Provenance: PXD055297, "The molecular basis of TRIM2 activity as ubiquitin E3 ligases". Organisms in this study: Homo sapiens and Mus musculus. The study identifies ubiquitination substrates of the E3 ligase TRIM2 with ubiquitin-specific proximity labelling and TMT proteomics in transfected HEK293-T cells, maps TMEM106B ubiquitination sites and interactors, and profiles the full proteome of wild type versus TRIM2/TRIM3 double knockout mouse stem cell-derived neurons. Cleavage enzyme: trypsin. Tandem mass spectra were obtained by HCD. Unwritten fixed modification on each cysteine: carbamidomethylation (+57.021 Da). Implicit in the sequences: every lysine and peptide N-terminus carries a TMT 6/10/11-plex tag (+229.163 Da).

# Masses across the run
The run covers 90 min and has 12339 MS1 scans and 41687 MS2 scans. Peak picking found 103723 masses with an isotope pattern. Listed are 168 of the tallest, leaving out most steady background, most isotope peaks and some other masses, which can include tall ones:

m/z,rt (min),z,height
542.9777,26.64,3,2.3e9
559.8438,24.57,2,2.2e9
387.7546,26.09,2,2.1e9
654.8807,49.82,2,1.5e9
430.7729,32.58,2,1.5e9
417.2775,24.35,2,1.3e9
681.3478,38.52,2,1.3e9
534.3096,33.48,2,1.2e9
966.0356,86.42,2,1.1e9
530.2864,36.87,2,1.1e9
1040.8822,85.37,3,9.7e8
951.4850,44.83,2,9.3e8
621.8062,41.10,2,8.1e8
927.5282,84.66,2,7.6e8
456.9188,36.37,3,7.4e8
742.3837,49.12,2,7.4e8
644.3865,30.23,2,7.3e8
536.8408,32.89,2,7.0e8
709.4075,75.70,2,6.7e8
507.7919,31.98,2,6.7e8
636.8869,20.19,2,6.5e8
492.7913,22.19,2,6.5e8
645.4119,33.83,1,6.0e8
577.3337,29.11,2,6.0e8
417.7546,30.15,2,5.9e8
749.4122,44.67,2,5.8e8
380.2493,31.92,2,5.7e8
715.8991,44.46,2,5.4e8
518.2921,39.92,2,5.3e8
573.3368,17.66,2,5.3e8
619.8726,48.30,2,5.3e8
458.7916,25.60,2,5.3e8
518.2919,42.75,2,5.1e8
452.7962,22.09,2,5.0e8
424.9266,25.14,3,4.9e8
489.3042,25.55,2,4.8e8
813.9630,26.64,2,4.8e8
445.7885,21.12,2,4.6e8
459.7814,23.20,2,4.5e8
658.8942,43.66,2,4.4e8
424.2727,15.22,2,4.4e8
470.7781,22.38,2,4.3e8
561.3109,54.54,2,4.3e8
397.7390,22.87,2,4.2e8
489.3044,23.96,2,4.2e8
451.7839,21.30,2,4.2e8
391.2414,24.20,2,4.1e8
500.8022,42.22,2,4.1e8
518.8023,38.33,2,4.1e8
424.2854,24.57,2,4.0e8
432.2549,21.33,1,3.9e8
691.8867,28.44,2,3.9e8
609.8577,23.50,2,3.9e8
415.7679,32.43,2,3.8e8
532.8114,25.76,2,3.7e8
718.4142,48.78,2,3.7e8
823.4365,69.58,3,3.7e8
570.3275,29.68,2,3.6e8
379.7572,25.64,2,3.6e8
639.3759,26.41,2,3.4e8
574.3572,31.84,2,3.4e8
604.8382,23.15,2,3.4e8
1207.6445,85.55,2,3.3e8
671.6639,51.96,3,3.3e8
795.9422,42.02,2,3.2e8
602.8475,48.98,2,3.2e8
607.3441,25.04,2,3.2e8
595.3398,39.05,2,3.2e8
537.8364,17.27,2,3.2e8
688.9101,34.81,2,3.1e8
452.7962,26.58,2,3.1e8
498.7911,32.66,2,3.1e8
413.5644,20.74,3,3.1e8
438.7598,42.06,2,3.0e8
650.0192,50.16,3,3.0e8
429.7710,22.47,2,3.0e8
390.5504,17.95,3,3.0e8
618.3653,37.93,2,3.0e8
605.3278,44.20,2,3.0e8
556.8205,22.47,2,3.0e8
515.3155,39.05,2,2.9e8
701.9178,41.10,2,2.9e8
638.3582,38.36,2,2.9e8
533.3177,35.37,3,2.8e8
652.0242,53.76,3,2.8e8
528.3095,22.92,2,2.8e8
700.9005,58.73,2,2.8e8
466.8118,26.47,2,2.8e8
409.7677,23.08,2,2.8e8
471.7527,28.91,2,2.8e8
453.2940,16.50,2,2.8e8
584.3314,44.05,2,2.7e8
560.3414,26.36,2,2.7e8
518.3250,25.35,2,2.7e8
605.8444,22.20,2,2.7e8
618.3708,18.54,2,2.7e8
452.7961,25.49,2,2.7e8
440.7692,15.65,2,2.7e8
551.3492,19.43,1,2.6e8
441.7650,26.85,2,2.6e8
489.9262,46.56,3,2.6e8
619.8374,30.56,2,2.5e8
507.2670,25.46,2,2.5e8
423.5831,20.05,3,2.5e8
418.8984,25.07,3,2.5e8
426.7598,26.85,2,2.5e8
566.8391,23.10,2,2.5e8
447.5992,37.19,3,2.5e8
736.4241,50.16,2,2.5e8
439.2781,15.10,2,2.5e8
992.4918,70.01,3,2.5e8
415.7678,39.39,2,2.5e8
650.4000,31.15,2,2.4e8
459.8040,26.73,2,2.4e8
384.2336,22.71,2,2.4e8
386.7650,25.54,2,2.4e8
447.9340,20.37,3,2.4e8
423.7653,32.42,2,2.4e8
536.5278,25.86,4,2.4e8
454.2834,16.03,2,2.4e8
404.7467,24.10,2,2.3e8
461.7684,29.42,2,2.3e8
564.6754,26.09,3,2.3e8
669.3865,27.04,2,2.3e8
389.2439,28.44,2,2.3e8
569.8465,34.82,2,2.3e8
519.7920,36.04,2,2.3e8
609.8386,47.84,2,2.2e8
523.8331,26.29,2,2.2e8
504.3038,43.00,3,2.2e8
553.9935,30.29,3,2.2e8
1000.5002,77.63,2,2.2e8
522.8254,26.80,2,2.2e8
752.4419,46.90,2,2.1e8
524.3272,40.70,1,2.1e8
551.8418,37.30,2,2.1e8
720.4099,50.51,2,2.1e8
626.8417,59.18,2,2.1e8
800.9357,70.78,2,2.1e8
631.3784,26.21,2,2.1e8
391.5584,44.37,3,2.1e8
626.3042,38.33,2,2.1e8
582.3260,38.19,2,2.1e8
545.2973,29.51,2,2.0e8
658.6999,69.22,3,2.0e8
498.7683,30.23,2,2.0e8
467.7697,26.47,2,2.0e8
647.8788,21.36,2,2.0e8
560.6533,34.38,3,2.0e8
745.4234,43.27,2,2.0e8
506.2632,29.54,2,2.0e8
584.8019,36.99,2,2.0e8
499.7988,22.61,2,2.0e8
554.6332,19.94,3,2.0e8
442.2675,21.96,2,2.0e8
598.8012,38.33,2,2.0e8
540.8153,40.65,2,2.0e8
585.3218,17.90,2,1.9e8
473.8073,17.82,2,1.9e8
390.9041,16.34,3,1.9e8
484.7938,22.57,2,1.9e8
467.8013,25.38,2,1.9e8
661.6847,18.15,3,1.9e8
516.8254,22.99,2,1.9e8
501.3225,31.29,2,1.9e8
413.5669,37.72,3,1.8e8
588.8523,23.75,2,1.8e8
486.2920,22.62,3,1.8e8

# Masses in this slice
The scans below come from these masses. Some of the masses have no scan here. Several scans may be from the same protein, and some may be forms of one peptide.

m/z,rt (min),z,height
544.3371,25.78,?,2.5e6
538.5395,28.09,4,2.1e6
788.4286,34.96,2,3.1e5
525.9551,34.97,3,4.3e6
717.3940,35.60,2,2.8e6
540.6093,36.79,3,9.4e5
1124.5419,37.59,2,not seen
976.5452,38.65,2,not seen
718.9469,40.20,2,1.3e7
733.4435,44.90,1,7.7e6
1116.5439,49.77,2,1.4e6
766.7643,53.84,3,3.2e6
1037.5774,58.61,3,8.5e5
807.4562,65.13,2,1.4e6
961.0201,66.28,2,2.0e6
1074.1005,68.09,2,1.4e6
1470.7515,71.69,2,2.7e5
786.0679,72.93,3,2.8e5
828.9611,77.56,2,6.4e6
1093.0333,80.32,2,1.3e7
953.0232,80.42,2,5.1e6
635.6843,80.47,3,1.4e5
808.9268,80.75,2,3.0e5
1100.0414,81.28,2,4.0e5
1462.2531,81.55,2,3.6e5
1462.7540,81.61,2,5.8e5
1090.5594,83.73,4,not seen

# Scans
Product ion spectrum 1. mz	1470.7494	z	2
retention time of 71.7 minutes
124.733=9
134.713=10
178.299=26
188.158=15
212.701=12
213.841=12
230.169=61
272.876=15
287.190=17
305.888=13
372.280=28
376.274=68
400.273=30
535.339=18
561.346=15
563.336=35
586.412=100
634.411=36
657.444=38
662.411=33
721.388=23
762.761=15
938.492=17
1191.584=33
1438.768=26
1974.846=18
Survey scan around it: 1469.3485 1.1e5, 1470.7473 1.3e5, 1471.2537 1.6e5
Sequence: GIYVM(+15.99)ESDDTPVTDADLSQAPIK via the M+1 peak
Reliability: 90%
Source protein: Calmodulin-regulated spectrin-associated protein 1 (Camsap1, A2AHC3)
Fragment assignments:
124.733=9 unassigned
134.713=10 unassigned
178.299=26 unassigned
188.158=15 unassigned
212.701=12 unassigned
213.841=12 unassigned
230.169=61 cleaved tag
272.876=15 unassigned
287.190=17 b(1)
305.888=13 unassigned
372.280=28 a(2)
376.274=68 y(1)
400.273=30 b(2)
535.339=18 a(3)
561.346=15 unassigned
563.336=35 b(3)
586.412=100 y(3)
634.411=36 a(4)
657.444=38 y(4)
662.411=33 b(4)
721.388=23 unassigned
762.761=15 unassigned
938.492=17 b(6)
1191.584=33 unassigned
1438.768=26 unassigned
1974.846=18 unassigned

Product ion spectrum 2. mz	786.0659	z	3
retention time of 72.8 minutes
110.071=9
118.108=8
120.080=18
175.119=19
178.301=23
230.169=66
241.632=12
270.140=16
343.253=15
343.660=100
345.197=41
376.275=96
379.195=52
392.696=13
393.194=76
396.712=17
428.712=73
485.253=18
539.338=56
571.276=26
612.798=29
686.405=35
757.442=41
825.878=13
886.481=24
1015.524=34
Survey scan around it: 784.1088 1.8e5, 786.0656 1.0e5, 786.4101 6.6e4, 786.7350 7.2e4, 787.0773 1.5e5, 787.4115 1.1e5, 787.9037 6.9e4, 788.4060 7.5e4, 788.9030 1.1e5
Sequence: N(+0.98)HGM(+15.99)VALGDTVEEAFYK
Reliability: 99%
Source protein: Beta-adducin (Add2, Q9QYB8)
Fragment assignments:
110.071=9 imm(H)
118.108=8 unassigned
120.080=18 imm(F)
175.119=19 unassigned
178.301=23 unassigned
230.169=66 cleaved tag
241.632=12 b(2)++
270.140=16 b(3)++
343.253=15 unassigned
343.660=100 b(4)++
345.197=41 b(1)
376.275=96 y(1)
379.195=52 unassigned
392.696=13 unassigned
393.194=76 b(5)++
396.712=17 unassigned
428.712=73 b(6)++
485.253=18 b(7)++
539.338=56 y(2)
571.276=26 b(9)++
612.798=29 b(10)-H2O++
686.405=35 y(3)
757.442=41 y(4)
825.878=13 unassigned
886.481=24 y(5)
1015.524=34 y(6)

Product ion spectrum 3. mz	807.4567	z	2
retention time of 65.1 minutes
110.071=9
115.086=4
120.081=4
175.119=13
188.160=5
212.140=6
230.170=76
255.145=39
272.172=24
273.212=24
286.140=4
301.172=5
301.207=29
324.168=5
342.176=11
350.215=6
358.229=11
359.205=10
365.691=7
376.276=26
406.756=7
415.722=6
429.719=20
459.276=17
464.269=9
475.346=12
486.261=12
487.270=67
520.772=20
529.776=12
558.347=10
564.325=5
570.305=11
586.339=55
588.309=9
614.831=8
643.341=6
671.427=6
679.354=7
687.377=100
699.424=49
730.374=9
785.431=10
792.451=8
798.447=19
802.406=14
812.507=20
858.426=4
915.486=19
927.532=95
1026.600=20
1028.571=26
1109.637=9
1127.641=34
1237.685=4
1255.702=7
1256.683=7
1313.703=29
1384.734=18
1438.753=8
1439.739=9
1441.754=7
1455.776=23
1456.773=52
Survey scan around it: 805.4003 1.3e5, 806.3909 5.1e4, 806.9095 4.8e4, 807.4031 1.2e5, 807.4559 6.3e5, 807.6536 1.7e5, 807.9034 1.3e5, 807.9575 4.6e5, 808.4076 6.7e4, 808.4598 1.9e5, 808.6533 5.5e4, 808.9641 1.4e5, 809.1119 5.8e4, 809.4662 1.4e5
Sequence: AGEVLLDVTQSPR
Reliability: 99%
Source protein: ATPase family gene 2 protein homolog A (Afg2a, Q3UMC0)
Fragment assignments:
110.071=9 unassigned
115.086=4 unassigned
120.081=4 unassigned
175.119=13 y(1)
188.160=5 unassigned
212.140=6 unassigned
230.170=76 cleaved tag
255.145=39 y(2)-NH3
272.172=24 y(2)
273.212=24 a(1)
286.140=4 internal GEV
301.172=5 unassigned
301.207=29 b(1)
324.168=5 unassigned
342.176=11 y(3)-NH3
350.215=6 unassigned
358.229=11 b(2)
359.205=10 y(3)
365.691=7 unassigned
376.276=26 unassigned
406.756=7 unassigned
415.722=6 unassigned
429.719=20 unassigned
459.276=17 a(3)
464.269=9 unassigned
475.346=12 unassigned
486.261=12 unassigned
487.270=67 b(3)
520.772=20 unassigned
529.776=12 unassigned
558.347=10 a(4)
564.325=5 y(10)++
570.305=11 y(5)-H2O
586.339=55 b(4)
588.309=9 y(5)
614.831=8 unassigned
643.341=6 unassigned
671.427=6 a(5)
679.354=7 unassigned
687.377=100 y(6)
699.424=49 b(5)
730.374=9 unassigned
785.431=10 unassigned
792.451=8 unassigned
798.447=19 p-H2O++
802.406=14 y(7)
812.507=20 b(6)
858.426=4 unassigned
915.486=19 y(8)
927.532=95 b(7)
1026.600=20 b(8)
1028.571=26 y(9)
1109.637=9 b(9)-H2O
1127.641=34 b(9)
1237.685=4 unassigned
1255.702=7 b(10)
1256.683=7 y(11)
1313.703=29 y(12)
1384.734=18 unassigned
1438.753=8 unassigned
1439.739=9 unassigned
1441.754=7 unassigned
1455.776=23 unassigned
1456.773=52 unassigned

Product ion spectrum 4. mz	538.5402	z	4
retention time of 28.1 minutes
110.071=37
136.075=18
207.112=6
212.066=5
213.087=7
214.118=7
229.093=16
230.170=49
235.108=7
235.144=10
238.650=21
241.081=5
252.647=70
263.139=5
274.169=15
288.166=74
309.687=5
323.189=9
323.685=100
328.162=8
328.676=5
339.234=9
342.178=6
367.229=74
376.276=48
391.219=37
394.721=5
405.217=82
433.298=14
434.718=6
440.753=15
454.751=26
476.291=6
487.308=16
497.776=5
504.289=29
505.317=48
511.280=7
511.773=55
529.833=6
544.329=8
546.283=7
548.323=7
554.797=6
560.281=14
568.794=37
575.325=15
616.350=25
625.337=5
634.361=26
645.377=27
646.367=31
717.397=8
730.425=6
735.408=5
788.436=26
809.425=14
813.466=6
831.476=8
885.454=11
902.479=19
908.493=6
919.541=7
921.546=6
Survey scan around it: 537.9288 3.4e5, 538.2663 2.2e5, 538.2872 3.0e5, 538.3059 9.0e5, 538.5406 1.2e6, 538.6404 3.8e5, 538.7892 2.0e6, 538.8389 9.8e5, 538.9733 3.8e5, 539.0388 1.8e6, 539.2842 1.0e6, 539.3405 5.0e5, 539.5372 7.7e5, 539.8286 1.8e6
Sequence: no reliable match
Seems to contain ions of: SVQVSTHPDGK (3+), giving y(1) 376.276, y(2) 433.298, b(3) 544.329, y(3) 548.323, y(4) 645.377, b(5) 730.425, b(6) 831.476

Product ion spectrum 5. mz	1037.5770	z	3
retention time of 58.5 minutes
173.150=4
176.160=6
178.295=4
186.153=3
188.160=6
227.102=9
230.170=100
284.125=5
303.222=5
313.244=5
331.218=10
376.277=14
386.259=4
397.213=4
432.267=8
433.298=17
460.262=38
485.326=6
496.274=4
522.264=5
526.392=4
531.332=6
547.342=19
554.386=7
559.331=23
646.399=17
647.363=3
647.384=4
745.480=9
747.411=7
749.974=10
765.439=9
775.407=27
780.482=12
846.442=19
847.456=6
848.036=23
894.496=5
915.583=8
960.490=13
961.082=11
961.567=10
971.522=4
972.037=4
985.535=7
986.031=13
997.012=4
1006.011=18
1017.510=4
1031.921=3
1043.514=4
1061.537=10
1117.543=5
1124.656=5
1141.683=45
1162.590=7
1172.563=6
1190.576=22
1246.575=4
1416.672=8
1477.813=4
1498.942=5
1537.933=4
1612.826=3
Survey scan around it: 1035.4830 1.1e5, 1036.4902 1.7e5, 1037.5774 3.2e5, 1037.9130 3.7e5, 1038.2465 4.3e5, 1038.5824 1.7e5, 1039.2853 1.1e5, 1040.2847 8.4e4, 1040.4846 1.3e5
Sequence: TEVSEANTEPEPVKPEGLVVNGK
Reliability: 99%
Source protein: Beta-adducin (Add2, Q9QYB8)
Fragment assignments:
173.150=4 unassigned
176.160=6 unassigned
178.295=4 unassigned
186.153=3 unassigned
188.160=6 unassigned
227.102=9 internal EP
230.170=100 cleaved tag
284.125=5 internal PEG
303.222=5 a(1)
313.244=5 unassigned
331.218=10 b(1)
376.277=14 y(1)
386.259=4 unassigned
397.213=4 internal PEGL
432.267=8 a(2)
433.298=17 y(2)
460.262=38 b(2)
485.326=6 unassigned
496.274=4 unassigned
522.264=5 unassigned
526.392=4 unassigned
531.332=6 a(3)
547.342=19 y(3)
554.386=7 internal PVK
559.331=23 b(3)
646.399=17 unassigned
647.363=3 unassigned
647.384=4 unassigned
745.480=9 y(5)
747.411=7 a(5)
749.974=10 y(10)++
765.439=9 unassigned
775.407=27 b(5)
780.482=12 internal PEPVK
846.442=19 b(6)
847.456=6 unassigned
848.036=23 y(12)++
894.496=5 unassigned
915.583=8 y(7)
960.490=13 b(7)
961.082=11 y(14)++
961.567=10 unassigned
971.522=4 unassigned
972.037=4 unassigned
985.535=7 b(14)++
986.031=13 b(14)++ 13C
997.012=4 unassigned
1006.011=18 unassigned
1017.510=4 unassigned
1031.921=3 unassigned
1043.514=4 unassigned
1061.537=10 b(8)
1117.543=5 unassigned
1124.656=5 y(9)-NH3
1141.683=45 y(9)
1162.590=7 a(9)
1172.563=6 b(9)-H2O
1190.576=22 b(9)
1246.575=4 unassigned
1416.672=8 b(11)
1477.813=4 unassigned
1498.942=5 y(10)
1537.933=4 unassigned
1612.826=3 unassigned

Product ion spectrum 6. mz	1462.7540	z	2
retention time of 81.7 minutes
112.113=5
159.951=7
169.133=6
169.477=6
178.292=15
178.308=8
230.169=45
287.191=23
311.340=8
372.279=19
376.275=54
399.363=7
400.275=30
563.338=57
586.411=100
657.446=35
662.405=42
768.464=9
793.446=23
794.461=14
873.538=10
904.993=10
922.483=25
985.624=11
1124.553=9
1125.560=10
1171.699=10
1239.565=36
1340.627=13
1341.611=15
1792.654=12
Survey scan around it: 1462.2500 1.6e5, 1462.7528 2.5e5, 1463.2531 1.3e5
Sequence: GIYVMESDDTPVTDADLSQAPIK via the M+1 peak
Reliability: 99%
Source protein: Calmodulin-regulated spectrin-associated protein 1 (Camsap1, A2AHC3)
Fragment assignments:
112.113=5 unassigned
159.951=7 unassigned
169.133=6 unassigned
169.477=6 unassigned
178.292=15 unassigned
178.308=8 unassigned
230.169=45 cleaved tag
287.191=23 b(1)
311.340=8 unassigned
372.279=19 a(2)
376.275=54 y(1)
399.363=7 unassigned
400.275=30 b(2)
563.338=57 b(3)
586.411=100 y(3)
657.446=35 y(4)
662.405=42 b(4)
768.464=9 unassigned
793.446=23 b(5)
794.461=14 unassigned
873.538=10 unassigned
904.993=10 unassigned
922.483=25 b(6)
985.624=11 y(7)
1124.553=9 b(8)
1125.560=10 b(8) 13C
1171.699=10 unassigned
1239.565=36 b(9)
1340.627=13 b(10)
1341.611=15 unassigned
1792.654=12 unassigned

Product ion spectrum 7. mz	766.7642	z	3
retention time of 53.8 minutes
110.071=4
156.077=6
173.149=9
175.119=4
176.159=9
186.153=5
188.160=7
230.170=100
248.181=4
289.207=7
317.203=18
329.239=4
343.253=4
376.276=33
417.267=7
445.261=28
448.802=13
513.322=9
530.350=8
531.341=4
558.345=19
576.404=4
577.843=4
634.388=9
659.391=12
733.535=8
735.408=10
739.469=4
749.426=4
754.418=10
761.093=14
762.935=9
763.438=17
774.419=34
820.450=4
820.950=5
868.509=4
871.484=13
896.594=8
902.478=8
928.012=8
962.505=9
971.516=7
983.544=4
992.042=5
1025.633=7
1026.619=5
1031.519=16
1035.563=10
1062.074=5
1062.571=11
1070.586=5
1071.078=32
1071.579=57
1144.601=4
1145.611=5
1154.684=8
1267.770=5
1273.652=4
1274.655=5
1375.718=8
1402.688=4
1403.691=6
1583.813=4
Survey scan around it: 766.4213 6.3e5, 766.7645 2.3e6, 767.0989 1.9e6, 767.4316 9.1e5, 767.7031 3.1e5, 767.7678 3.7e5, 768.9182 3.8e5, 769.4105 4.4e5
Sequence: SQLTDQELEEYKK
Reliability: 99%
Source protein: Beta-adducin (Add2, Q9QYB8)
Fragment assignments:
110.071=4 unassigned
156.077=6 unassigned
173.149=9 unassigned
175.119=4 unassigned
176.159=9 unassigned
186.153=5 unassigned
188.160=7 unassigned
230.170=100 cleaved tag
248.181=4 unassigned
289.207=7 a(1)
317.203=18 b(1)
329.239=4 unassigned
343.253=4 unassigned
376.276=33 y(1)
417.267=7 a(2)
445.261=28 b(2)
448.802=13 y(3)++
513.322=9 y(4)++
530.350=8 a(3)
531.341=4 unassigned
558.345=19 b(3)
576.404=4 unassigned
577.843=4 y(5)++
634.388=9 y(6)++
659.391=12 b(4)
733.535=8 y(2)
735.408=10 unassigned
739.469=4 unassigned
749.426=4 unassigned
754.418=10 y(8)-NH3++
761.093=14 p-NH3+++
762.935=9 y(8)++
763.438=17 y(8)++ 13C
774.419=34 b(5)
820.450=4 y(9)++
820.950=5 y(9)++ 13C
868.509=4 unassigned
871.484=13 unassigned
896.594=8 y(3)
902.478=8 b(6)
928.012=8 unassigned
962.505=9 unassigned
971.516=7 unassigned
983.544=4 unassigned
992.042=5 unassigned
1025.633=7 y(4)
1026.619=5 unassigned
1031.519=16 b(7)
1035.563=10 unassigned
1062.074=5 unassigned
1062.571=11 unassigned
1070.586=5 unassigned
1071.078=32 unassigned
1071.579=57 unassigned
1144.601=4 b(8)
1145.611=5 b(8) 13C
1154.684=8 y(5)
1267.770=5 y(6)
1273.652=4 b(9)
1274.655=5 b(9) 13C
1375.718=8 unassigned
1402.688=4 b(10)
1403.691=6 b(10) 13C
1583.813=4 unassigned

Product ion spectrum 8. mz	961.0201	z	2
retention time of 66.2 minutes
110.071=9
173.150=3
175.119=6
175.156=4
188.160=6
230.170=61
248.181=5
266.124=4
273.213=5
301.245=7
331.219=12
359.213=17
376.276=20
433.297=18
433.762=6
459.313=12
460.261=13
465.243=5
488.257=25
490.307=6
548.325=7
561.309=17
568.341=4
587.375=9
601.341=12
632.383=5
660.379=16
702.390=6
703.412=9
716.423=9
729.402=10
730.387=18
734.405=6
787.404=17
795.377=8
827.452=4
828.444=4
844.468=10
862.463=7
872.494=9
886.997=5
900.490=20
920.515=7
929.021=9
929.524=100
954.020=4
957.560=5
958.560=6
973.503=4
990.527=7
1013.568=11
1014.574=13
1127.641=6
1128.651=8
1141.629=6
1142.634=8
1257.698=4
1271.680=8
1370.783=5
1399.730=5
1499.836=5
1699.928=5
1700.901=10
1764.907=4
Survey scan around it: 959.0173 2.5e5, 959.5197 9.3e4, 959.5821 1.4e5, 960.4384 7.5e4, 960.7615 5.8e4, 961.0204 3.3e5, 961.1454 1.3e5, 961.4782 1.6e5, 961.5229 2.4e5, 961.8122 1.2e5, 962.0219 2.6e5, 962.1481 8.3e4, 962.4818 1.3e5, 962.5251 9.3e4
Sequence: EELEGLIQEQM(+15.99)K
Reliability: 99%
Source protein: Beta-adducin (Add2, Q9QYB8)
Fragment assignments:
110.071=9 unassigned
173.150=3 unassigned
175.119=6 unassigned
175.156=4 unassigned
188.160=6 unassigned
230.170=61 cleaved tag
248.181=5 unassigned
266.124=4 unassigned
273.213=5 unassigned
301.245=7 unassigned
331.219=12 a(1)
359.213=17 b(1)
376.276=20 y(1)
433.297=18 unassigned
433.762=6 unassigned
459.313=12 y(2)-CH4SO
460.261=13 a(2)
465.243=5 unassigned
488.257=25 b(2)
490.307=6 unassigned
548.325=7 unassigned
561.309=17 unassigned
568.341=4 unassigned
587.375=9 y(3)-CH4SO
601.341=12 b(3)
632.383=5 unassigned
660.379=16 unassigned
702.390=6 a(4)
703.412=9 unassigned
716.423=9 unassigned
729.402=10 unassigned
730.387=18 b(4)
734.405=6 unassigned
787.404=17 b(5)
795.377=8 unassigned
827.452=4 unassigned
828.444=4 unassigned
844.468=10 y(5)-CH4SO
862.463=7 unassigned
872.494=9 a(6)
886.997=5 unassigned
900.490=20 b(6)
920.515=7 unassigned
929.021=9 p-CH4SO++
929.524=100 unassigned
954.020=4 unassigned
957.560=5 y(6)-CH4SO
958.560=6 unassigned
973.503=4 unassigned
990.527=7 unassigned
1013.568=11 b(7)
1014.574=13 b(7) 13C
1127.641=6 unassigned
1128.651=8 unassigned
1141.629=6 b(8)
1142.634=8 b(8) 13C
1257.698=4 unassigned
1271.680=8 unassigned
1370.783=5 unassigned
1399.730=5 unassigned
1499.836=5 unassigned
1699.928=5 unassigned
1700.901=10 unassigned
1764.907=4 unassigned

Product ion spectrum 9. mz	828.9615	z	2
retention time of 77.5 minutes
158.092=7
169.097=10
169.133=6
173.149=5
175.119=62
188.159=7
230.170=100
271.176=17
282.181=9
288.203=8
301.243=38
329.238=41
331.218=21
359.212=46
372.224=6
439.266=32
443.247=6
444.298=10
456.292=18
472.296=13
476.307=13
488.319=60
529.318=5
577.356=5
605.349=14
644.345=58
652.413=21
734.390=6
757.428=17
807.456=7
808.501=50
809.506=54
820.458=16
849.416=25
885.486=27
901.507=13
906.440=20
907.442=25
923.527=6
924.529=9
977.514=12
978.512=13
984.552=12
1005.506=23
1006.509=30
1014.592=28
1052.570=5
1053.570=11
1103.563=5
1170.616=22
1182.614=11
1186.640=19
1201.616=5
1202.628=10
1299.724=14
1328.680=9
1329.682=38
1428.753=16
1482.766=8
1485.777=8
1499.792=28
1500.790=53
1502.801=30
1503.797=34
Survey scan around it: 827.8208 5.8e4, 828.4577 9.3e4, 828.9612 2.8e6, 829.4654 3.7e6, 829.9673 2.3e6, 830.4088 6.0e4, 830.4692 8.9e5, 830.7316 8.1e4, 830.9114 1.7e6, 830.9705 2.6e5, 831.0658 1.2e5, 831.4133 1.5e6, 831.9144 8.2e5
Sequence: VFEEDGVPVPALR
Reliability: 99%
Source protein: Beta-adducin (Add2, Q9QYB8)
Fragment assignments:
158.092=7 y(1)-NH3
169.097=10 unassigned
169.133=6 unassigned
173.149=5 unassigned
175.119=62 y(1)
188.159=7 unassigned
230.170=100 cleaved tag
271.176=17 y(2)-NH3
282.181=9 internal PAL
288.203=8 y(2)
301.243=38 a(1)
329.238=41 b(1)
331.218=21 unassigned
359.212=46 unassigned
372.224=6 unassigned
439.266=32 y(4)-NH3
443.247=6 unassigned
444.298=10 unassigned
456.292=18 y(4)
472.296=13 unassigned
476.307=13 b(2)
488.319=60 unassigned
529.318=5 unassigned
577.356=5 a(3)
605.349=14 b(3)
644.345=58 unassigned
652.413=21 y(6)
734.390=6 b(4)
757.428=17 unassigned
807.456=7 unassigned
808.501=50 y(8)
809.506=54 unassigned
820.458=16 unassigned
849.416=25 b(5)
885.486=27 unassigned
901.507=13 unassigned
906.440=20 b(6)
907.442=25 unassigned
923.527=6 y(9)
924.529=9 unassigned
977.514=12 a(7)
978.512=13 a(7) 13C
984.552=12 unassigned
1005.506=23 b(7)
1006.509=30 unassigned
1014.592=28 unassigned
1052.570=5 y(10)
1053.570=11 unassigned
1103.563=5 unassigned
1170.616=22 unassigned
1182.614=11 unassigned
1186.640=19 unassigned
1201.616=5 b(9)
1202.628=10 unassigned
1299.724=14 unassigned
1328.680=9 y(12)
1329.682=38 unassigned
1428.753=16 unassigned
1482.766=8 unassigned
1485.777=8 unassigned
1499.792=28 unassigned
1500.790=53 unassigned
1502.801=30 unassigned
1503.797=34 unassigned

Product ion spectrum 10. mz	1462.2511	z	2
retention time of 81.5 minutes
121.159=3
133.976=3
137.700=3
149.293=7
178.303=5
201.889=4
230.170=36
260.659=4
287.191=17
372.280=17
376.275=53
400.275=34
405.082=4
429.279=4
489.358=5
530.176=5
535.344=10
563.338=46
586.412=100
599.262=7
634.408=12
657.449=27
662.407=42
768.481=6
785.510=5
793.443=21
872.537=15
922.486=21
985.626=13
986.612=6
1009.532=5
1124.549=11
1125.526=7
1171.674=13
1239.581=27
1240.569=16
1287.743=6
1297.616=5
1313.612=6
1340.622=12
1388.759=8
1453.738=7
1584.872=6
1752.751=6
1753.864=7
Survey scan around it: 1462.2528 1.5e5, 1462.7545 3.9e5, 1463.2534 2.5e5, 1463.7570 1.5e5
Sequence: GIYVMESDDTPVTDADLSQAPIK
Reliability: 99%
Source protein: Calmodulin-regulated spectrin-associated protein 1 (Camsap1, A2AHC3)
Fragment assignments:
121.159=3 unassigned
133.976=3 unassigned
137.700=3 unassigned
149.293=7 unassigned
178.303=5 unassigned
201.889=4 unassigned
230.170=36 cleaved tag
260.659=4 unassigned
287.191=17 b(1)
372.280=17 a(2)
376.275=53 y(1)
400.275=34 b(2)
405.082=4 unassigned
429.279=4 unassigned
489.358=5 y(2)
530.176=5 unassigned
535.344=10 a(3)
563.338=46 b(3)
586.412=100 y(3)
599.262=7 internal PVTDAD
634.408=12 a(4)
657.449=27 y(4)
662.407=42 b(4)
768.481=6 y(5)-NH3
785.510=5 y(5)
793.443=21 b(5)
872.537=15 y(6)
922.486=21 b(6)
985.626=13 y(7)
986.612=6 unassigned
1009.532=5 b(7)
1124.549=11 b(8)
1125.526=7 unassigned
1171.674=13 unassigned
1239.581=27 b(9)
1240.569=16 unassigned
1287.743=6 unassigned
1297.616=5 unassigned
1313.612=6 unassigned
1340.622=12 b(10)
1388.759=8 unassigned
1453.738=7 p-NH3++
1584.872=6 unassigned
1752.751=6 unassigned
1753.864=7 unassigned

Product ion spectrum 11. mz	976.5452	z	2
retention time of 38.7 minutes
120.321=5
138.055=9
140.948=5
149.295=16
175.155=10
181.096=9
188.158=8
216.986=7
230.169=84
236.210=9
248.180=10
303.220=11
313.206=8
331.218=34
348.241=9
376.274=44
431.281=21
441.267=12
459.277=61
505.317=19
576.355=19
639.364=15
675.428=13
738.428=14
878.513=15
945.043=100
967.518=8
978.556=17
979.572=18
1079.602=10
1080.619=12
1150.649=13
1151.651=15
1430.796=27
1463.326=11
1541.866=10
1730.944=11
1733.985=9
Sequence: TQPM(+15.99)VATTTTVAEK
Reliability: 99%
Source protein: Methyl-CpG-binding protein 2 (Mecp2, Q9Z2D6)
Fragment assignments:
120.321=5 unassigned
138.055=9 unassigned
140.948=5 unassigned
149.295=16 unassigned
175.155=10 unassigned
181.096=9 unassigned
188.158=8 unassigned
216.986=7 unassigned
230.169=84 cleaved tag
236.210=9 unassigned
248.180=10 unassigned
303.220=11 a(1)
313.206=8 unassigned
331.218=34 b(1)
348.241=9 unassigned
376.274=44 y(1)
431.281=21 a(2)
441.267=12 b(2)-H2O
459.277=61 b(2)
505.317=19 y(2)
576.355=19 y(3)
639.364=15 b(4)-CH4SO
675.428=13 y(4)
738.428=14 b(5)-CH4SO
878.513=15 unassigned
945.043=100 unassigned
967.518=8 unassigned
978.556=17 y(7)
979.572=18 unassigned
1079.602=10 y(8)
1080.619=12 unassigned
1150.649=13 y(9)
1151.651=15 y(9) 13C
1430.796=27 unassigned
1463.326=11 unassigned
1541.866=10 unassigned
1730.944=11 unassigned
1733.985=9 unassigned

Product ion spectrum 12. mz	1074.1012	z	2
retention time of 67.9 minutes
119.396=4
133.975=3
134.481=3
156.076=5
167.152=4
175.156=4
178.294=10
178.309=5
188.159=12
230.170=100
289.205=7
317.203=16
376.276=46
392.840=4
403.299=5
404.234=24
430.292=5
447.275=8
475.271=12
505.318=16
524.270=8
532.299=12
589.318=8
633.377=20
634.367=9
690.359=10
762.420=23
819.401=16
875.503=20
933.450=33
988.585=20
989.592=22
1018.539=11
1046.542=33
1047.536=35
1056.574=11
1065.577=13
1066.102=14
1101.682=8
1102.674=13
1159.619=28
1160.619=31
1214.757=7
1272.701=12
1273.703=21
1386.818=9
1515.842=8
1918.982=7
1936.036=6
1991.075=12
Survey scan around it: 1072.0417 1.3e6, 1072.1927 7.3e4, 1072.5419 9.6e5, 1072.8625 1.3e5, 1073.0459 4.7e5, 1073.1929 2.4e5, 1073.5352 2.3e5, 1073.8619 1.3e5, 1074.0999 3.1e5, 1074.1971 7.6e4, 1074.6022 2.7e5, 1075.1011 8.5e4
Sequence: SSAGGTENLILLEQEK
Reliability: 99%
Source protein: Beta-adducin (Add2, Q9QYB8)
Fragment assignments:
119.396=4 unassigned
133.975=3 unassigned
134.481=3 unassigned
156.076=5 unassigned
167.152=4 unassigned
175.156=4 unassigned
178.294=10 unassigned
178.309=5 unassigned
188.159=12 unassigned
230.170=100 cleaved tag
289.205=7 a(1)
317.203=16 b(1)
376.276=46 y(1)
392.840=4 unassigned
403.299=5 unassigned
404.234=24 b(2)
430.292=5 unassigned
447.275=8 a(3)
475.271=12 b(3)
505.318=16 y(2)
524.270=8 unassigned
532.299=12 b(4)
589.318=8 b(5)
633.377=20 y(3)
634.367=9 unassigned
690.359=10 b(6)
762.420=23 y(4)
819.401=16 b(7)
875.503=20 y(5)
933.450=33 b(8)
988.585=20 y(6)
989.592=22 y(6) 13C
1018.539=11 a(9)
1046.542=33 b(9)
1047.536=35 unassigned
1056.574=11 unassigned
1065.577=13 p-NH3++
1066.102=14 unassigned
1101.682=8 y(7)
1102.674=13 unassigned
1159.619=28 b(10)
1160.619=31 b(10) 13C
1214.757=7 y(8)
1272.701=12 b(11)
1273.703=21 unassigned
1386.818=9 unassigned
1515.842=8 unassigned
1918.982=7 unassigned
1936.036=6 unassigned
1991.075=12 unassigned

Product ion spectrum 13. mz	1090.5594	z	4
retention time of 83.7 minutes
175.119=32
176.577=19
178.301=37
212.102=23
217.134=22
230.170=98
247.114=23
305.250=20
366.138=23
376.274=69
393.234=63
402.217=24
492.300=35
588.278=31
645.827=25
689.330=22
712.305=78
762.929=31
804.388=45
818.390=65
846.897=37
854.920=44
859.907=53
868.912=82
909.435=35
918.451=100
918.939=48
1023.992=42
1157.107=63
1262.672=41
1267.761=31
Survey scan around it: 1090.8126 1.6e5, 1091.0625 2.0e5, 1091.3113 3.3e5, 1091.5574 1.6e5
Against scan 7, this peptide measures about 2060.94 Da heavier. The peaks in common include that scan's y(1), y(6) and y(8)++.
Sequence: GDADTKDESEETVPNPFSQLTDQELEEYKK
Reliability: 90%
Source protein: Beta-adducin (Add2, Q9QYB8)
Fragment assignments:
175.119=32 unassigned
176.577=19 unassigned
178.301=37 unassigned
212.102=23 internal PN
217.134=22 unassigned
230.170=98 cleaved tag
247.114=23 unassigned
305.250=20 unassigned
366.138=23 unassigned
376.274=69 y(1)
393.234=63 unassigned
402.217=24 b(2)
492.300=35 unassigned
588.278=31 b(4)
645.827=25 b(8)++
689.330=22 b(5)
712.305=78 unassigned
762.929=31 y(8)++
804.388=45 unassigned
818.390=65 b(11)++
846.897=37 unassigned
854.920=44 unassigned
859.907=53 b(12)-H2O++
868.912=82 b(12)++
909.435=35 b(13)-H2O++
918.451=100 b(13)++
918.939=48 unassigned
1023.992=42 b(15)++
1157.107=63 y(15)++
1262.672=41 y(17)++
1267.761=31 y(6)

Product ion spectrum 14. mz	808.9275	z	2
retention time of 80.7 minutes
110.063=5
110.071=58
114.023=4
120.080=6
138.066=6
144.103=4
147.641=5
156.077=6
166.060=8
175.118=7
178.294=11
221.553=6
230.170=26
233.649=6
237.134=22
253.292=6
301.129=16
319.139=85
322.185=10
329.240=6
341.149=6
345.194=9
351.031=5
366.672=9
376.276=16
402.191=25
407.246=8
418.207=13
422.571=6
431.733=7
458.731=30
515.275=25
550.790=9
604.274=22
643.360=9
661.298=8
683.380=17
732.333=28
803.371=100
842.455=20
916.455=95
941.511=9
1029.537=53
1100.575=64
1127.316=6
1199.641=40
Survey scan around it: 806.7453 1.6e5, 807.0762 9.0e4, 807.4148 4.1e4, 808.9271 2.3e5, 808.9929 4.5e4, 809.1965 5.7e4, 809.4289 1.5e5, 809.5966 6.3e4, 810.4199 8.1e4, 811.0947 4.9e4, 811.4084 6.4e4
Sequence: DGSDGAALLAVVHY
Reliability: 99%
Source protein: Calmodulin-regulated spectrin-associated protein 1 (Camsap1, A2AHC3)
Fragment assignments:
110.063=5 unassigned
110.071=58 imm(H)
114.023=4 unassigned
120.080=6 unassigned
138.066=6 unassigned
144.103=4 unassigned
147.641=5 unassigned
156.077=6 unassigned
166.060=8 unassigned
175.118=7 unassigned
178.294=11 unassigned
221.553=6 unassigned
230.170=26 cleaved tag
233.649=6 unassigned
237.134=22 internal VH
253.292=6 unassigned
301.129=16 y(2)-H2O
319.139=85 y(2)
322.185=10 unassigned
329.240=6 unassigned
341.149=6 unassigned
345.194=9 b(1)
351.031=5 unassigned
366.672=9 unassigned
376.276=16 unassigned
402.191=25 unassigned
407.246=8 unassigned
418.207=13 y(3)
422.571=6 unassigned
431.733=7 unassigned
458.731=30 unassigned
515.275=25 unassigned
550.790=9 unassigned
604.274=22 b(4)
643.360=9 unassigned
661.298=8 b(5)
683.380=17 unassigned
732.333=28 b(6)
803.371=100 b(7)
842.455=20 unassigned
916.455=95 b(8)
941.511=9 unassigned
1029.537=53 b(9)
1100.575=64 b(10)
1127.316=6 unassigned
1199.641=40 b(11)

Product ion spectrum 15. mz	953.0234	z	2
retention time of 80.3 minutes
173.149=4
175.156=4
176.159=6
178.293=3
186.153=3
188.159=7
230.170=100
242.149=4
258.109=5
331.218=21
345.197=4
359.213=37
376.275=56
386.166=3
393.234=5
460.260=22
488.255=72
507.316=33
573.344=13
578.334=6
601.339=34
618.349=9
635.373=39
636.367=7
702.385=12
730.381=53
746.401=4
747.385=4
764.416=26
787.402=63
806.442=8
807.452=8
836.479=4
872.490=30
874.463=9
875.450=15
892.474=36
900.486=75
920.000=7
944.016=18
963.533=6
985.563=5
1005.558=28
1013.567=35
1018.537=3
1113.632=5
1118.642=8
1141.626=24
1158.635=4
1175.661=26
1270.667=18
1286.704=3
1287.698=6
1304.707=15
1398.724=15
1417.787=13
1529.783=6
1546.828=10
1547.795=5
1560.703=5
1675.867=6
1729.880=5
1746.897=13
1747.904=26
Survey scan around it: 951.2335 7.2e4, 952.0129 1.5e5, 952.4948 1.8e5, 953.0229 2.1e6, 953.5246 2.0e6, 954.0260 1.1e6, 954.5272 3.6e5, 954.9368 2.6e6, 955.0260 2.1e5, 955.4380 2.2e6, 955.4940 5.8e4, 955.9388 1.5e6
Relative to scan 8, the neutral mass is about 15.99 Da lighter. The peaks in common include scan 8's b(2), b(3), b(4), b(5), b(6), b(7), b(8) and y(1).
Sequence: EELEGLIQEQMK
Reliability: 99%
Source protein: Beta-adducin (Add2, Q9QYB8)
Fragment assignments:
173.149=4 unassigned
175.156=4 unassigned
176.159=6 unassigned
178.293=3 unassigned
186.153=3 unassigned
188.159=7 unassigned
230.170=100 cleaved tag
242.149=4 internal IQ
258.109=5 internal QE
331.218=21 a(1)
345.197=4 unassigned
359.213=37 b(1)
376.275=56 y(1)
386.166=3 internal QEQ
393.234=5 unassigned
460.260=22 a(2)
488.255=72 b(2)
507.316=33 y(2)
573.344=13 a(3)
578.334=6 unassigned
601.339=34 b(3)
618.349=9 y(3)-NH3
635.373=39 y(3)
636.367=7 unassigned
702.385=12 a(4)
730.381=53 b(4)
746.401=4 y(4)-H2O
747.385=4 y(4)-NH3
764.416=26 y(4)
787.402=63 b(5)
806.442=8 unassigned
807.452=8 unassigned
836.479=4 unassigned
872.490=30 a(6)
874.463=9 y(5)-H2O
875.450=15 y(5)-NH3
892.474=36 y(5)
900.486=75 b(6)
920.000=7 unassigned
944.016=18 p-H2O++
963.533=6 unassigned
985.563=5 unassigned
1005.558=28 y(6)
1013.567=35 b(7)
1018.537=3 unassigned
1113.632=5 a(8)
1118.642=8 y(7)
1141.626=24 b(8)
1158.635=4 y(8)-NH3
1175.661=26 y(8)
1270.667=18 b(9)
1286.704=3 y(9)-H2O
1287.698=6 unassigned
1304.707=15 y(9)
1398.724=15 b(10)
1417.787=13 y(10)
1529.783=6 unassigned
1546.828=10 y(11)
1547.795=5 unassigned
1560.703=5 unassigned
1675.867=6 unassigned
1729.880=5 unassigned
1746.897=13 unassigned
1747.904=26 unassigned

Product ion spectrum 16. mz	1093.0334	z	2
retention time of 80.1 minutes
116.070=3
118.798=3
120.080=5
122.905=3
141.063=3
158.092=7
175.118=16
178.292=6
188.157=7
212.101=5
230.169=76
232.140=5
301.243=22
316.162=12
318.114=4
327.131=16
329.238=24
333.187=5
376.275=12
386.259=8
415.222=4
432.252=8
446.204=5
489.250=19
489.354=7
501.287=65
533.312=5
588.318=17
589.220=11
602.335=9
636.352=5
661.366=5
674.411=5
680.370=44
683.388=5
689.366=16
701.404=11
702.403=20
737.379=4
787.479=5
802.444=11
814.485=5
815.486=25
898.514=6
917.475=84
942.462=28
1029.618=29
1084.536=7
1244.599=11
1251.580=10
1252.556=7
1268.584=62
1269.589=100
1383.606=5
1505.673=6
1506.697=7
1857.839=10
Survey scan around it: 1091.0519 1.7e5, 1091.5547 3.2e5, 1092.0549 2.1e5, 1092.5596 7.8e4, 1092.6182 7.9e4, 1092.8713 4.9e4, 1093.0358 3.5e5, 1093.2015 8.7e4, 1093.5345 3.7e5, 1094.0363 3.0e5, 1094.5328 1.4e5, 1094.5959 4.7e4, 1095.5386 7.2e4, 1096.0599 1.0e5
Sequence: VGDTSLDPNDFDFTVTGR
Reliability: 99%
Source protein: Methyl-CpG-binding protein 2 (Mecp2, Q9Z2D6)
Fragment assignments:
116.070=3 unassigned
118.798=3 unassigned
120.080=5 imm(F)
122.905=3 unassigned
141.063=3 unassigned
158.092=7 y(1)-NH3
175.118=16 y(1)
178.292=6 unassigned
188.157=7 unassigned
212.101=5 internal PN
230.169=76 cleaved tag
232.140=5 y(2)
301.243=22 a(1)
316.162=12 y(3)-NH3
318.114=4 unassigned
327.131=16 internal DPN
329.238=24 b(1)
333.187=5 y(3)
376.275=12 unassigned
386.259=8 b(2)
415.222=4 y(4)-NH3
432.252=8 y(4)
446.204=5 unassigned
489.250=19 unassigned
489.354=7 unassigned
501.287=65 b(3)
533.312=5 unassigned
588.318=17 unassigned
589.220=11 internal PNDFD
602.335=9 b(4)
636.352=5 unassigned
661.366=5 a(5)
674.411=5 unassigned
680.370=44 y(6)
683.388=5 unassigned
689.366=16 b(5)
701.404=11 unassigned
702.403=20 unassigned
737.379=4 unassigned
787.479=5 unassigned
802.444=11 b(6)
814.485=5 unassigned
815.486=25 unassigned
898.514=6 unassigned
917.475=84 b(7)
942.462=28 y(8)
1029.618=29 unassigned
1084.536=7 unassigned
1244.599=11 unassigned
1251.580=10 unassigned
1252.556=7 unassigned
1268.584=62 y(11)
1269.589=100 unassigned
1383.606=5 y(12)
1505.673=6 b(12)
1506.697=7 unassigned
1857.839=10 unassigned

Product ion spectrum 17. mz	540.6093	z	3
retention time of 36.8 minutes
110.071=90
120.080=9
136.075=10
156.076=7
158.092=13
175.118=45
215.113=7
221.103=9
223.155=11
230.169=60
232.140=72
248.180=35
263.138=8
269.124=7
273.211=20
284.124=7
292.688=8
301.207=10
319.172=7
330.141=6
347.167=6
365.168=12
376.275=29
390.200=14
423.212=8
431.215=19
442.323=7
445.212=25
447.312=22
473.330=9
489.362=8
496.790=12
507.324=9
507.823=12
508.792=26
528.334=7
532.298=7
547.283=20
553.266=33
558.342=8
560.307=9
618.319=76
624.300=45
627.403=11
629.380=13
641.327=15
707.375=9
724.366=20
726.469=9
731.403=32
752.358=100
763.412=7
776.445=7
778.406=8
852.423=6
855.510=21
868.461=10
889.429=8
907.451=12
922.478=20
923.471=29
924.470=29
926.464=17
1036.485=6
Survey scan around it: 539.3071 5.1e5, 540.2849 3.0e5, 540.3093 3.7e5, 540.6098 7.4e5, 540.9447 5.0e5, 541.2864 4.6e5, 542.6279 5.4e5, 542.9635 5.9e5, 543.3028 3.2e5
Sequence: CYAQHIASIDGR
Reliability: 99%
Source protein: Mitochondrial carrier homolog 2 (Mtch2, Q791V5)
Fragment assignments:
110.071=90 imm(H)
120.080=9 unassigned
136.075=10 imm(Y)
156.076=7 unassigned
158.092=13 y(1)-NH3
175.118=45 y(1)
215.113=7 y(2)-NH3
221.103=9 unassigned
223.155=11 unassigned
230.169=60 cleaved tag
232.140=72 y(2)
248.180=35 unassigned
263.138=8 unassigned
269.124=7 unassigned
273.211=20 unassigned
284.124=7 unassigned
292.688=8 unassigned
301.207=10 unassigned
319.172=7 unassigned
330.141=6 y(3)-NH3
347.167=6 y(3)
365.168=12 unassigned
376.275=29 unassigned
390.200=14 b(1)
423.212=8 unassigned
431.215=19 unassigned
442.323=7 unassigned
445.212=25 b(5)++
447.312=22 unassigned
473.330=9 unassigned
489.362=8 unassigned
496.790=12 unassigned
507.324=9 unassigned
507.823=12 unassigned
508.792=26 unassigned
528.334=7 unassigned
532.298=7 unassigned
547.283=20 y(5)
553.266=33 b(2)
558.342=8 unassigned
560.307=9 unassigned
618.319=76 y(6)
624.300=45 b(3)
627.403=11 unassigned
629.380=13 unassigned
641.327=15 unassigned
707.375=9 unassigned
724.366=20 a(4)
726.469=9 unassigned
731.403=32 y(7)
752.358=100 b(4)
763.412=7 unassigned
776.445=7 unassigned
778.406=8 unassigned
852.423=6 unassigned
855.510=21 unassigned
868.461=10 y(8)
889.429=8 unassigned
907.451=12 unassigned
922.478=20 unassigned
923.471=29 unassigned
924.470=29 unassigned
926.464=17 unassigned
1036.485=6 unassigned

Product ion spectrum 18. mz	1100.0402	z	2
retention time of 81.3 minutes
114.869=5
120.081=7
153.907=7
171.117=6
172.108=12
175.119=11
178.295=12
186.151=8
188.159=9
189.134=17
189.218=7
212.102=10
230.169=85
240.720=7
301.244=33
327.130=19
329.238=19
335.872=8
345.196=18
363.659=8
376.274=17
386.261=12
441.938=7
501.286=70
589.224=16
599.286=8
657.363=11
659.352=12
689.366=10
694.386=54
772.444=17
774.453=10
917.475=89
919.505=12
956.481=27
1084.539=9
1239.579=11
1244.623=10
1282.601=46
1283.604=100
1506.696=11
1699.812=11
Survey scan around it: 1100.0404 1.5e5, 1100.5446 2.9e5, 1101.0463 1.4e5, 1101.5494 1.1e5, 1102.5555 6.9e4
Sequence: VGDTSLDPNDFDFTVTGR(+14.02)
Reliability: 40%
Next best: other (prob. 60%)
Source protein: Methyl-CpG-binding protein 2 (Mecp2, Q9Z2D6), if the peptide is right
Fragment assignments:
114.869=5 unassigned
120.081=7 imm(F)
153.907=7 unassigned
171.117=6 unassigned
172.108=12 y(1)-NH3
175.119=11 unassigned
178.295=12 unassigned
186.151=8 unassigned
188.159=9 unassigned
189.134=17 y(1)
189.218=7 unassigned
212.102=10 internal PN
230.169=85 cleaved tag
240.720=7 unassigned
301.244=33 a(1)
327.130=19 internal DPN
329.238=19 b(1)
335.872=8 unassigned
345.196=18 unassigned
363.659=8 unassigned
376.274=17 unassigned
386.261=12 b(2)
441.938=7 unassigned
501.286=70 b(3)
589.224=16 internal PNDFD
599.286=8 unassigned
657.363=11 unassigned
659.352=12 unassigned
689.366=10 b(5)
694.386=54 y(6)
772.444=17 unassigned
774.453=10 unassigned
917.475=89 b(7)
919.505=12 unassigned
956.481=27 y(8)
1084.539=9 unassigned
1239.579=11 unassigned
1244.623=10 unassigned
1282.601=46 y(11)
1283.604=100 unassigned
1506.696=11 unassigned
1699.812=11 unassigned

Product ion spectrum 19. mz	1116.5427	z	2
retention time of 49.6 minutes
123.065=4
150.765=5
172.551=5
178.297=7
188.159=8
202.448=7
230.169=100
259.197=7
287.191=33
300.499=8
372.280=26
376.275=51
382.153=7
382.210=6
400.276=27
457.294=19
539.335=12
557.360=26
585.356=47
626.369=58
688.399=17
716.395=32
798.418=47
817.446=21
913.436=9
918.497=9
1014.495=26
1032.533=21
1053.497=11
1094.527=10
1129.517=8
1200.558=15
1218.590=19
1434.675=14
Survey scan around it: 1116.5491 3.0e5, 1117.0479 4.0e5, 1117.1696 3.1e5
Sequence: GLGQMTTNADTDGDSYK
Reliability: 99%
Source protein: Beta-adducin (Add2, Q9QYB8)
Fragment assignments:
123.065=4 unassigned
150.765=5 unassigned
172.551=5 unassigned
178.297=7 unassigned
188.159=8 unassigned
202.448=7 unassigned
230.169=100 cleaved tag
259.197=7 a(1)
287.191=33 b(1)
300.499=8 unassigned
372.280=26 a(2)
376.275=51 y(1)
382.153=7 unassigned
382.210=6 unassigned
400.276=27 b(2)
457.294=19 b(3)
539.335=12 y(2)
557.360=26 a(4)
585.356=47 b(4)
626.369=58 y(3)
688.399=17 a(5)
716.395=32 b(5)
798.418=47 y(5)
817.446=21 b(6)
913.436=9 y(6)
918.497=9 b(7)
1014.495=26 y(7)
1032.533=21 b(8)
1053.497=11 unassigned
1094.527=10 unassigned
1129.517=8 y(8)
1200.558=15 y(9)
1218.590=19 b(10)
1434.675=14 b(12)

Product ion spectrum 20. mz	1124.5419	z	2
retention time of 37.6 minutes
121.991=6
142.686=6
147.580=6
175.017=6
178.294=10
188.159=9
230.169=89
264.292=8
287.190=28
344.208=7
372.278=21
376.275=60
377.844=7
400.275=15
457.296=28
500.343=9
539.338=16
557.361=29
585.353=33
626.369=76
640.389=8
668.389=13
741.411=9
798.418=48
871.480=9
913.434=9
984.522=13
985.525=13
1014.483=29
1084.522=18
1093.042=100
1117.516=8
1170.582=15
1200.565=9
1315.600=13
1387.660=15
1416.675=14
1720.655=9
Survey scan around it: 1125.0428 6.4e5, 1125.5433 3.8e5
Against scan 19, the neutral mass is about 16.00 Da heavier. Recurring here: that scan's b(4), y(1), y(2), y(3), y(5), y(6), y(7) and y(9).
Sequence: GLGQM(+15.99)TTNADTDGDSYK
Reliability: 99%
Source protein: Beta-adducin (Add2, Q9QYB8)
Fragment assignments:
121.991=6 unassigned
142.686=6 unassigned
147.580=6 unassigned
175.017=6 unassigned
178.294=10 unassigned
188.159=9 unassigned
230.169=89 cleaved tag
264.292=8 unassigned
287.190=28 b(1)
344.208=7 unassigned
372.278=21 a(2)
376.275=60 y(1)
377.844=7 unassigned
400.275=15 b(2)
457.296=28 b(3)
500.343=9 unassigned
539.338=16 y(2)
557.361=29 a(4)
585.353=33 b(4)
626.369=76 y(3)
640.389=8 unassigned
668.389=13 b(5)-CH4SO
741.411=9 unassigned
798.418=48 y(5)
871.480=9 unassigned
913.434=9 y(6)
984.522=13 b(8)-CH4SO
985.525=13 b(8)-CH4SO 13C
1014.483=29 y(7)
1084.522=18 unassigned
1093.042=100 unassigned
1117.516=8 unassigned
1170.582=15 unassigned
1200.565=9 y(9)
1315.600=13 unassigned
1387.660=15 unassigned
1416.675=14 unassigned
1720.655=9 unassigned

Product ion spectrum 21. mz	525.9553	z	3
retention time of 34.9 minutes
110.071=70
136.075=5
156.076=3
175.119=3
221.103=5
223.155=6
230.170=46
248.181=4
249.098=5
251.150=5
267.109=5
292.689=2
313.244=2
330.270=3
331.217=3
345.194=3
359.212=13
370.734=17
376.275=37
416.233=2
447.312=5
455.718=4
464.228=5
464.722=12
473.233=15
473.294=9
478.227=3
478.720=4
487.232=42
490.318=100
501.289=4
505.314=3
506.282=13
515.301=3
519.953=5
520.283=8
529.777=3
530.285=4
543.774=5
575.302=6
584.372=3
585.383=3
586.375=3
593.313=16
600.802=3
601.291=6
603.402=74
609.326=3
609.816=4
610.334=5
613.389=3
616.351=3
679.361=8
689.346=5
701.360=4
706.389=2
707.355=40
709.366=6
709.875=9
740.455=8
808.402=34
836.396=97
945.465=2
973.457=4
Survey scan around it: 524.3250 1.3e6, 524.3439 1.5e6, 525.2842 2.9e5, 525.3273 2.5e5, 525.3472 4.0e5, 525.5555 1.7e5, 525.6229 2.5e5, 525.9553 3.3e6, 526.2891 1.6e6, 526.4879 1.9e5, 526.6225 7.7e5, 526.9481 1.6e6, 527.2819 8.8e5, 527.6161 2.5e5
Sequence: EFSNEHLNK
Reliability: 99%
Source protein: Calmodulin-regulated spectrin-associated protein 1 (Camsap1, A2AHC3)
Fragment assignments:
110.071=70 imm(H)
136.075=5 unassigned
156.076=3 unassigned
175.119=3 unassigned
221.103=5 unassigned
223.155=6 internal HL-CO
230.170=46 cleaved tag
248.181=4 unassigned
249.098=5 internal EH-H2O
251.150=5 internal HL
267.109=5 internal EH
292.689=2 unassigned
313.244=2 unassigned
330.270=3 unassigned
331.217=3 a(1)
345.194=3 unassigned
359.212=13 b(1)
370.734=17 y(4)++
376.275=37 y(1)
416.233=2 unassigned
447.312=5 unassigned
455.718=4 unassigned
464.228=5 unassigned
464.722=12 unassigned
473.233=15 unassigned
473.294=9 y(2)-NH3
478.227=3 b(6)-H2O++
478.720=4 b(6)-NH3++
487.232=42 b(6)++
490.318=100 y(2)
501.289=4 unassigned
505.314=3 unassigned
506.282=13 b(2)
515.301=3 unassigned
519.953=5 p-H2O+++
520.283=8 p-NH3+++
529.777=3 unassigned
530.285=4 unassigned
543.774=5 b(7)++
575.302=6 b(3)-H2O
584.372=3 unassigned
585.383=3 unassigned
586.375=3 y(3)-NH3
593.313=16 b(3)
600.802=3 unassigned
601.291=6 unassigned
603.402=74 y(3)
609.326=3 y(8)++
609.816=4 unassigned
610.334=5 unassigned
613.389=3 unassigned
616.351=3 unassigned
679.361=8 a(4)
689.346=5 b(4)-H2O
701.360=4 unassigned
706.389=2 unassigned
707.355=40 b(4)
709.366=6 unassigned
709.875=9 unassigned
740.455=8 y(4)
808.402=34 a(5)
836.396=97 b(5)
945.465=2 a(6)
973.457=4 b(6)

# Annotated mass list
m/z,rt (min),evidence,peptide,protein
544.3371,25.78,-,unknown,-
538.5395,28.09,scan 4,unknown,-
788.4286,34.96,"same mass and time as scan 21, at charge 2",EFSNEHLNK,Camsap1
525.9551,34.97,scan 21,EFSNEHLNK,Camsap1
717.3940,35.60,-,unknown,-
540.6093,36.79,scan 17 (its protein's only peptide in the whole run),CYAQHIASIDGR,Mtch2 (rests on one peptide)
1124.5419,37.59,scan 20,GLGQM(+15.99)TTNADTDGDSYK,Add2
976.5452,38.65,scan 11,TQPM(+15.99)VATTTTVAEK,Mecp2
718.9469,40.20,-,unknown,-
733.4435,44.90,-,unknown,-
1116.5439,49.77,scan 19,GLGQMTTNADTDGDSYK,Add2
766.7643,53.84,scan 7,SQLTDQELEEYKK,Add2
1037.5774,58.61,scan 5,TEVSEANTEPEPVKPEGLVVNGK,Add2
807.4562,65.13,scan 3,AGEVLLDVTQSPR,Afg2a
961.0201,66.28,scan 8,EELEGLIQEQM(+15.99)K,Add2
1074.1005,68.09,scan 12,SSAGGTENLILLEQEK,Add2
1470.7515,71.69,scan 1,GIYVM(+15.99)ESDDTPVTDADLSQAPIK via the M+1 peak,Camsap1
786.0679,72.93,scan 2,N(+0.98)HGM(+15.99)VALGDTVEEAFYK,Add2
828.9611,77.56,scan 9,VFEEDGVPVPALR,Add2
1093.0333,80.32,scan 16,VGDTSLDPNDFDFTVTGR,Mecp2
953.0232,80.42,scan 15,EELEGLIQEQMK,Add2
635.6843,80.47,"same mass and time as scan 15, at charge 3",EELEGLIQEQMK,Add2
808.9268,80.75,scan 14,DGSDGAALLAVVHY,Camsap1
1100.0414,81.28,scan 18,VGDTSLDPNDFDFTVTGR(+14.02) (only a guess),"Mecp2, if the peptide is right"
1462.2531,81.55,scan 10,GIYVMESDDTPVTDADLSQAPIK,Camsap1
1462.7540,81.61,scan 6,GIYVMESDDTPVTDADLSQAPIK via the M+1 peak,Camsap1
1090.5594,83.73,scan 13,GDADTKDESEETVPNPFSQLTDQELEEYKK,Add2

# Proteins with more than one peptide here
- Scans 1, 6, 10, 14 and 21: 3 peptides of Calmodulin-regulated spectrin-associated protein 1 (Camsap1, A2AHC3). These scans cover residues 117-139, 246-259 and 290-298 of its 1581 residues.
- Scans 2, 5, 7, 8, 9, 12, 13, 15, 19 and 20: 8 peptides of Beta-adducin (Add2, Q9QYB8). These scans cover residues 65-76, 289-305, 321-336, 408-420, 541-570, 629-651 and 664-680 of its 725 residues.
- Scans 11 and 16: 2 peptides of Methyl-CpG-binding protein 2 (Mecp2, Q9Z2D6). These scans cover residues 145-162 and 434-447 of its 484 residues. Scan 18 may belong here too.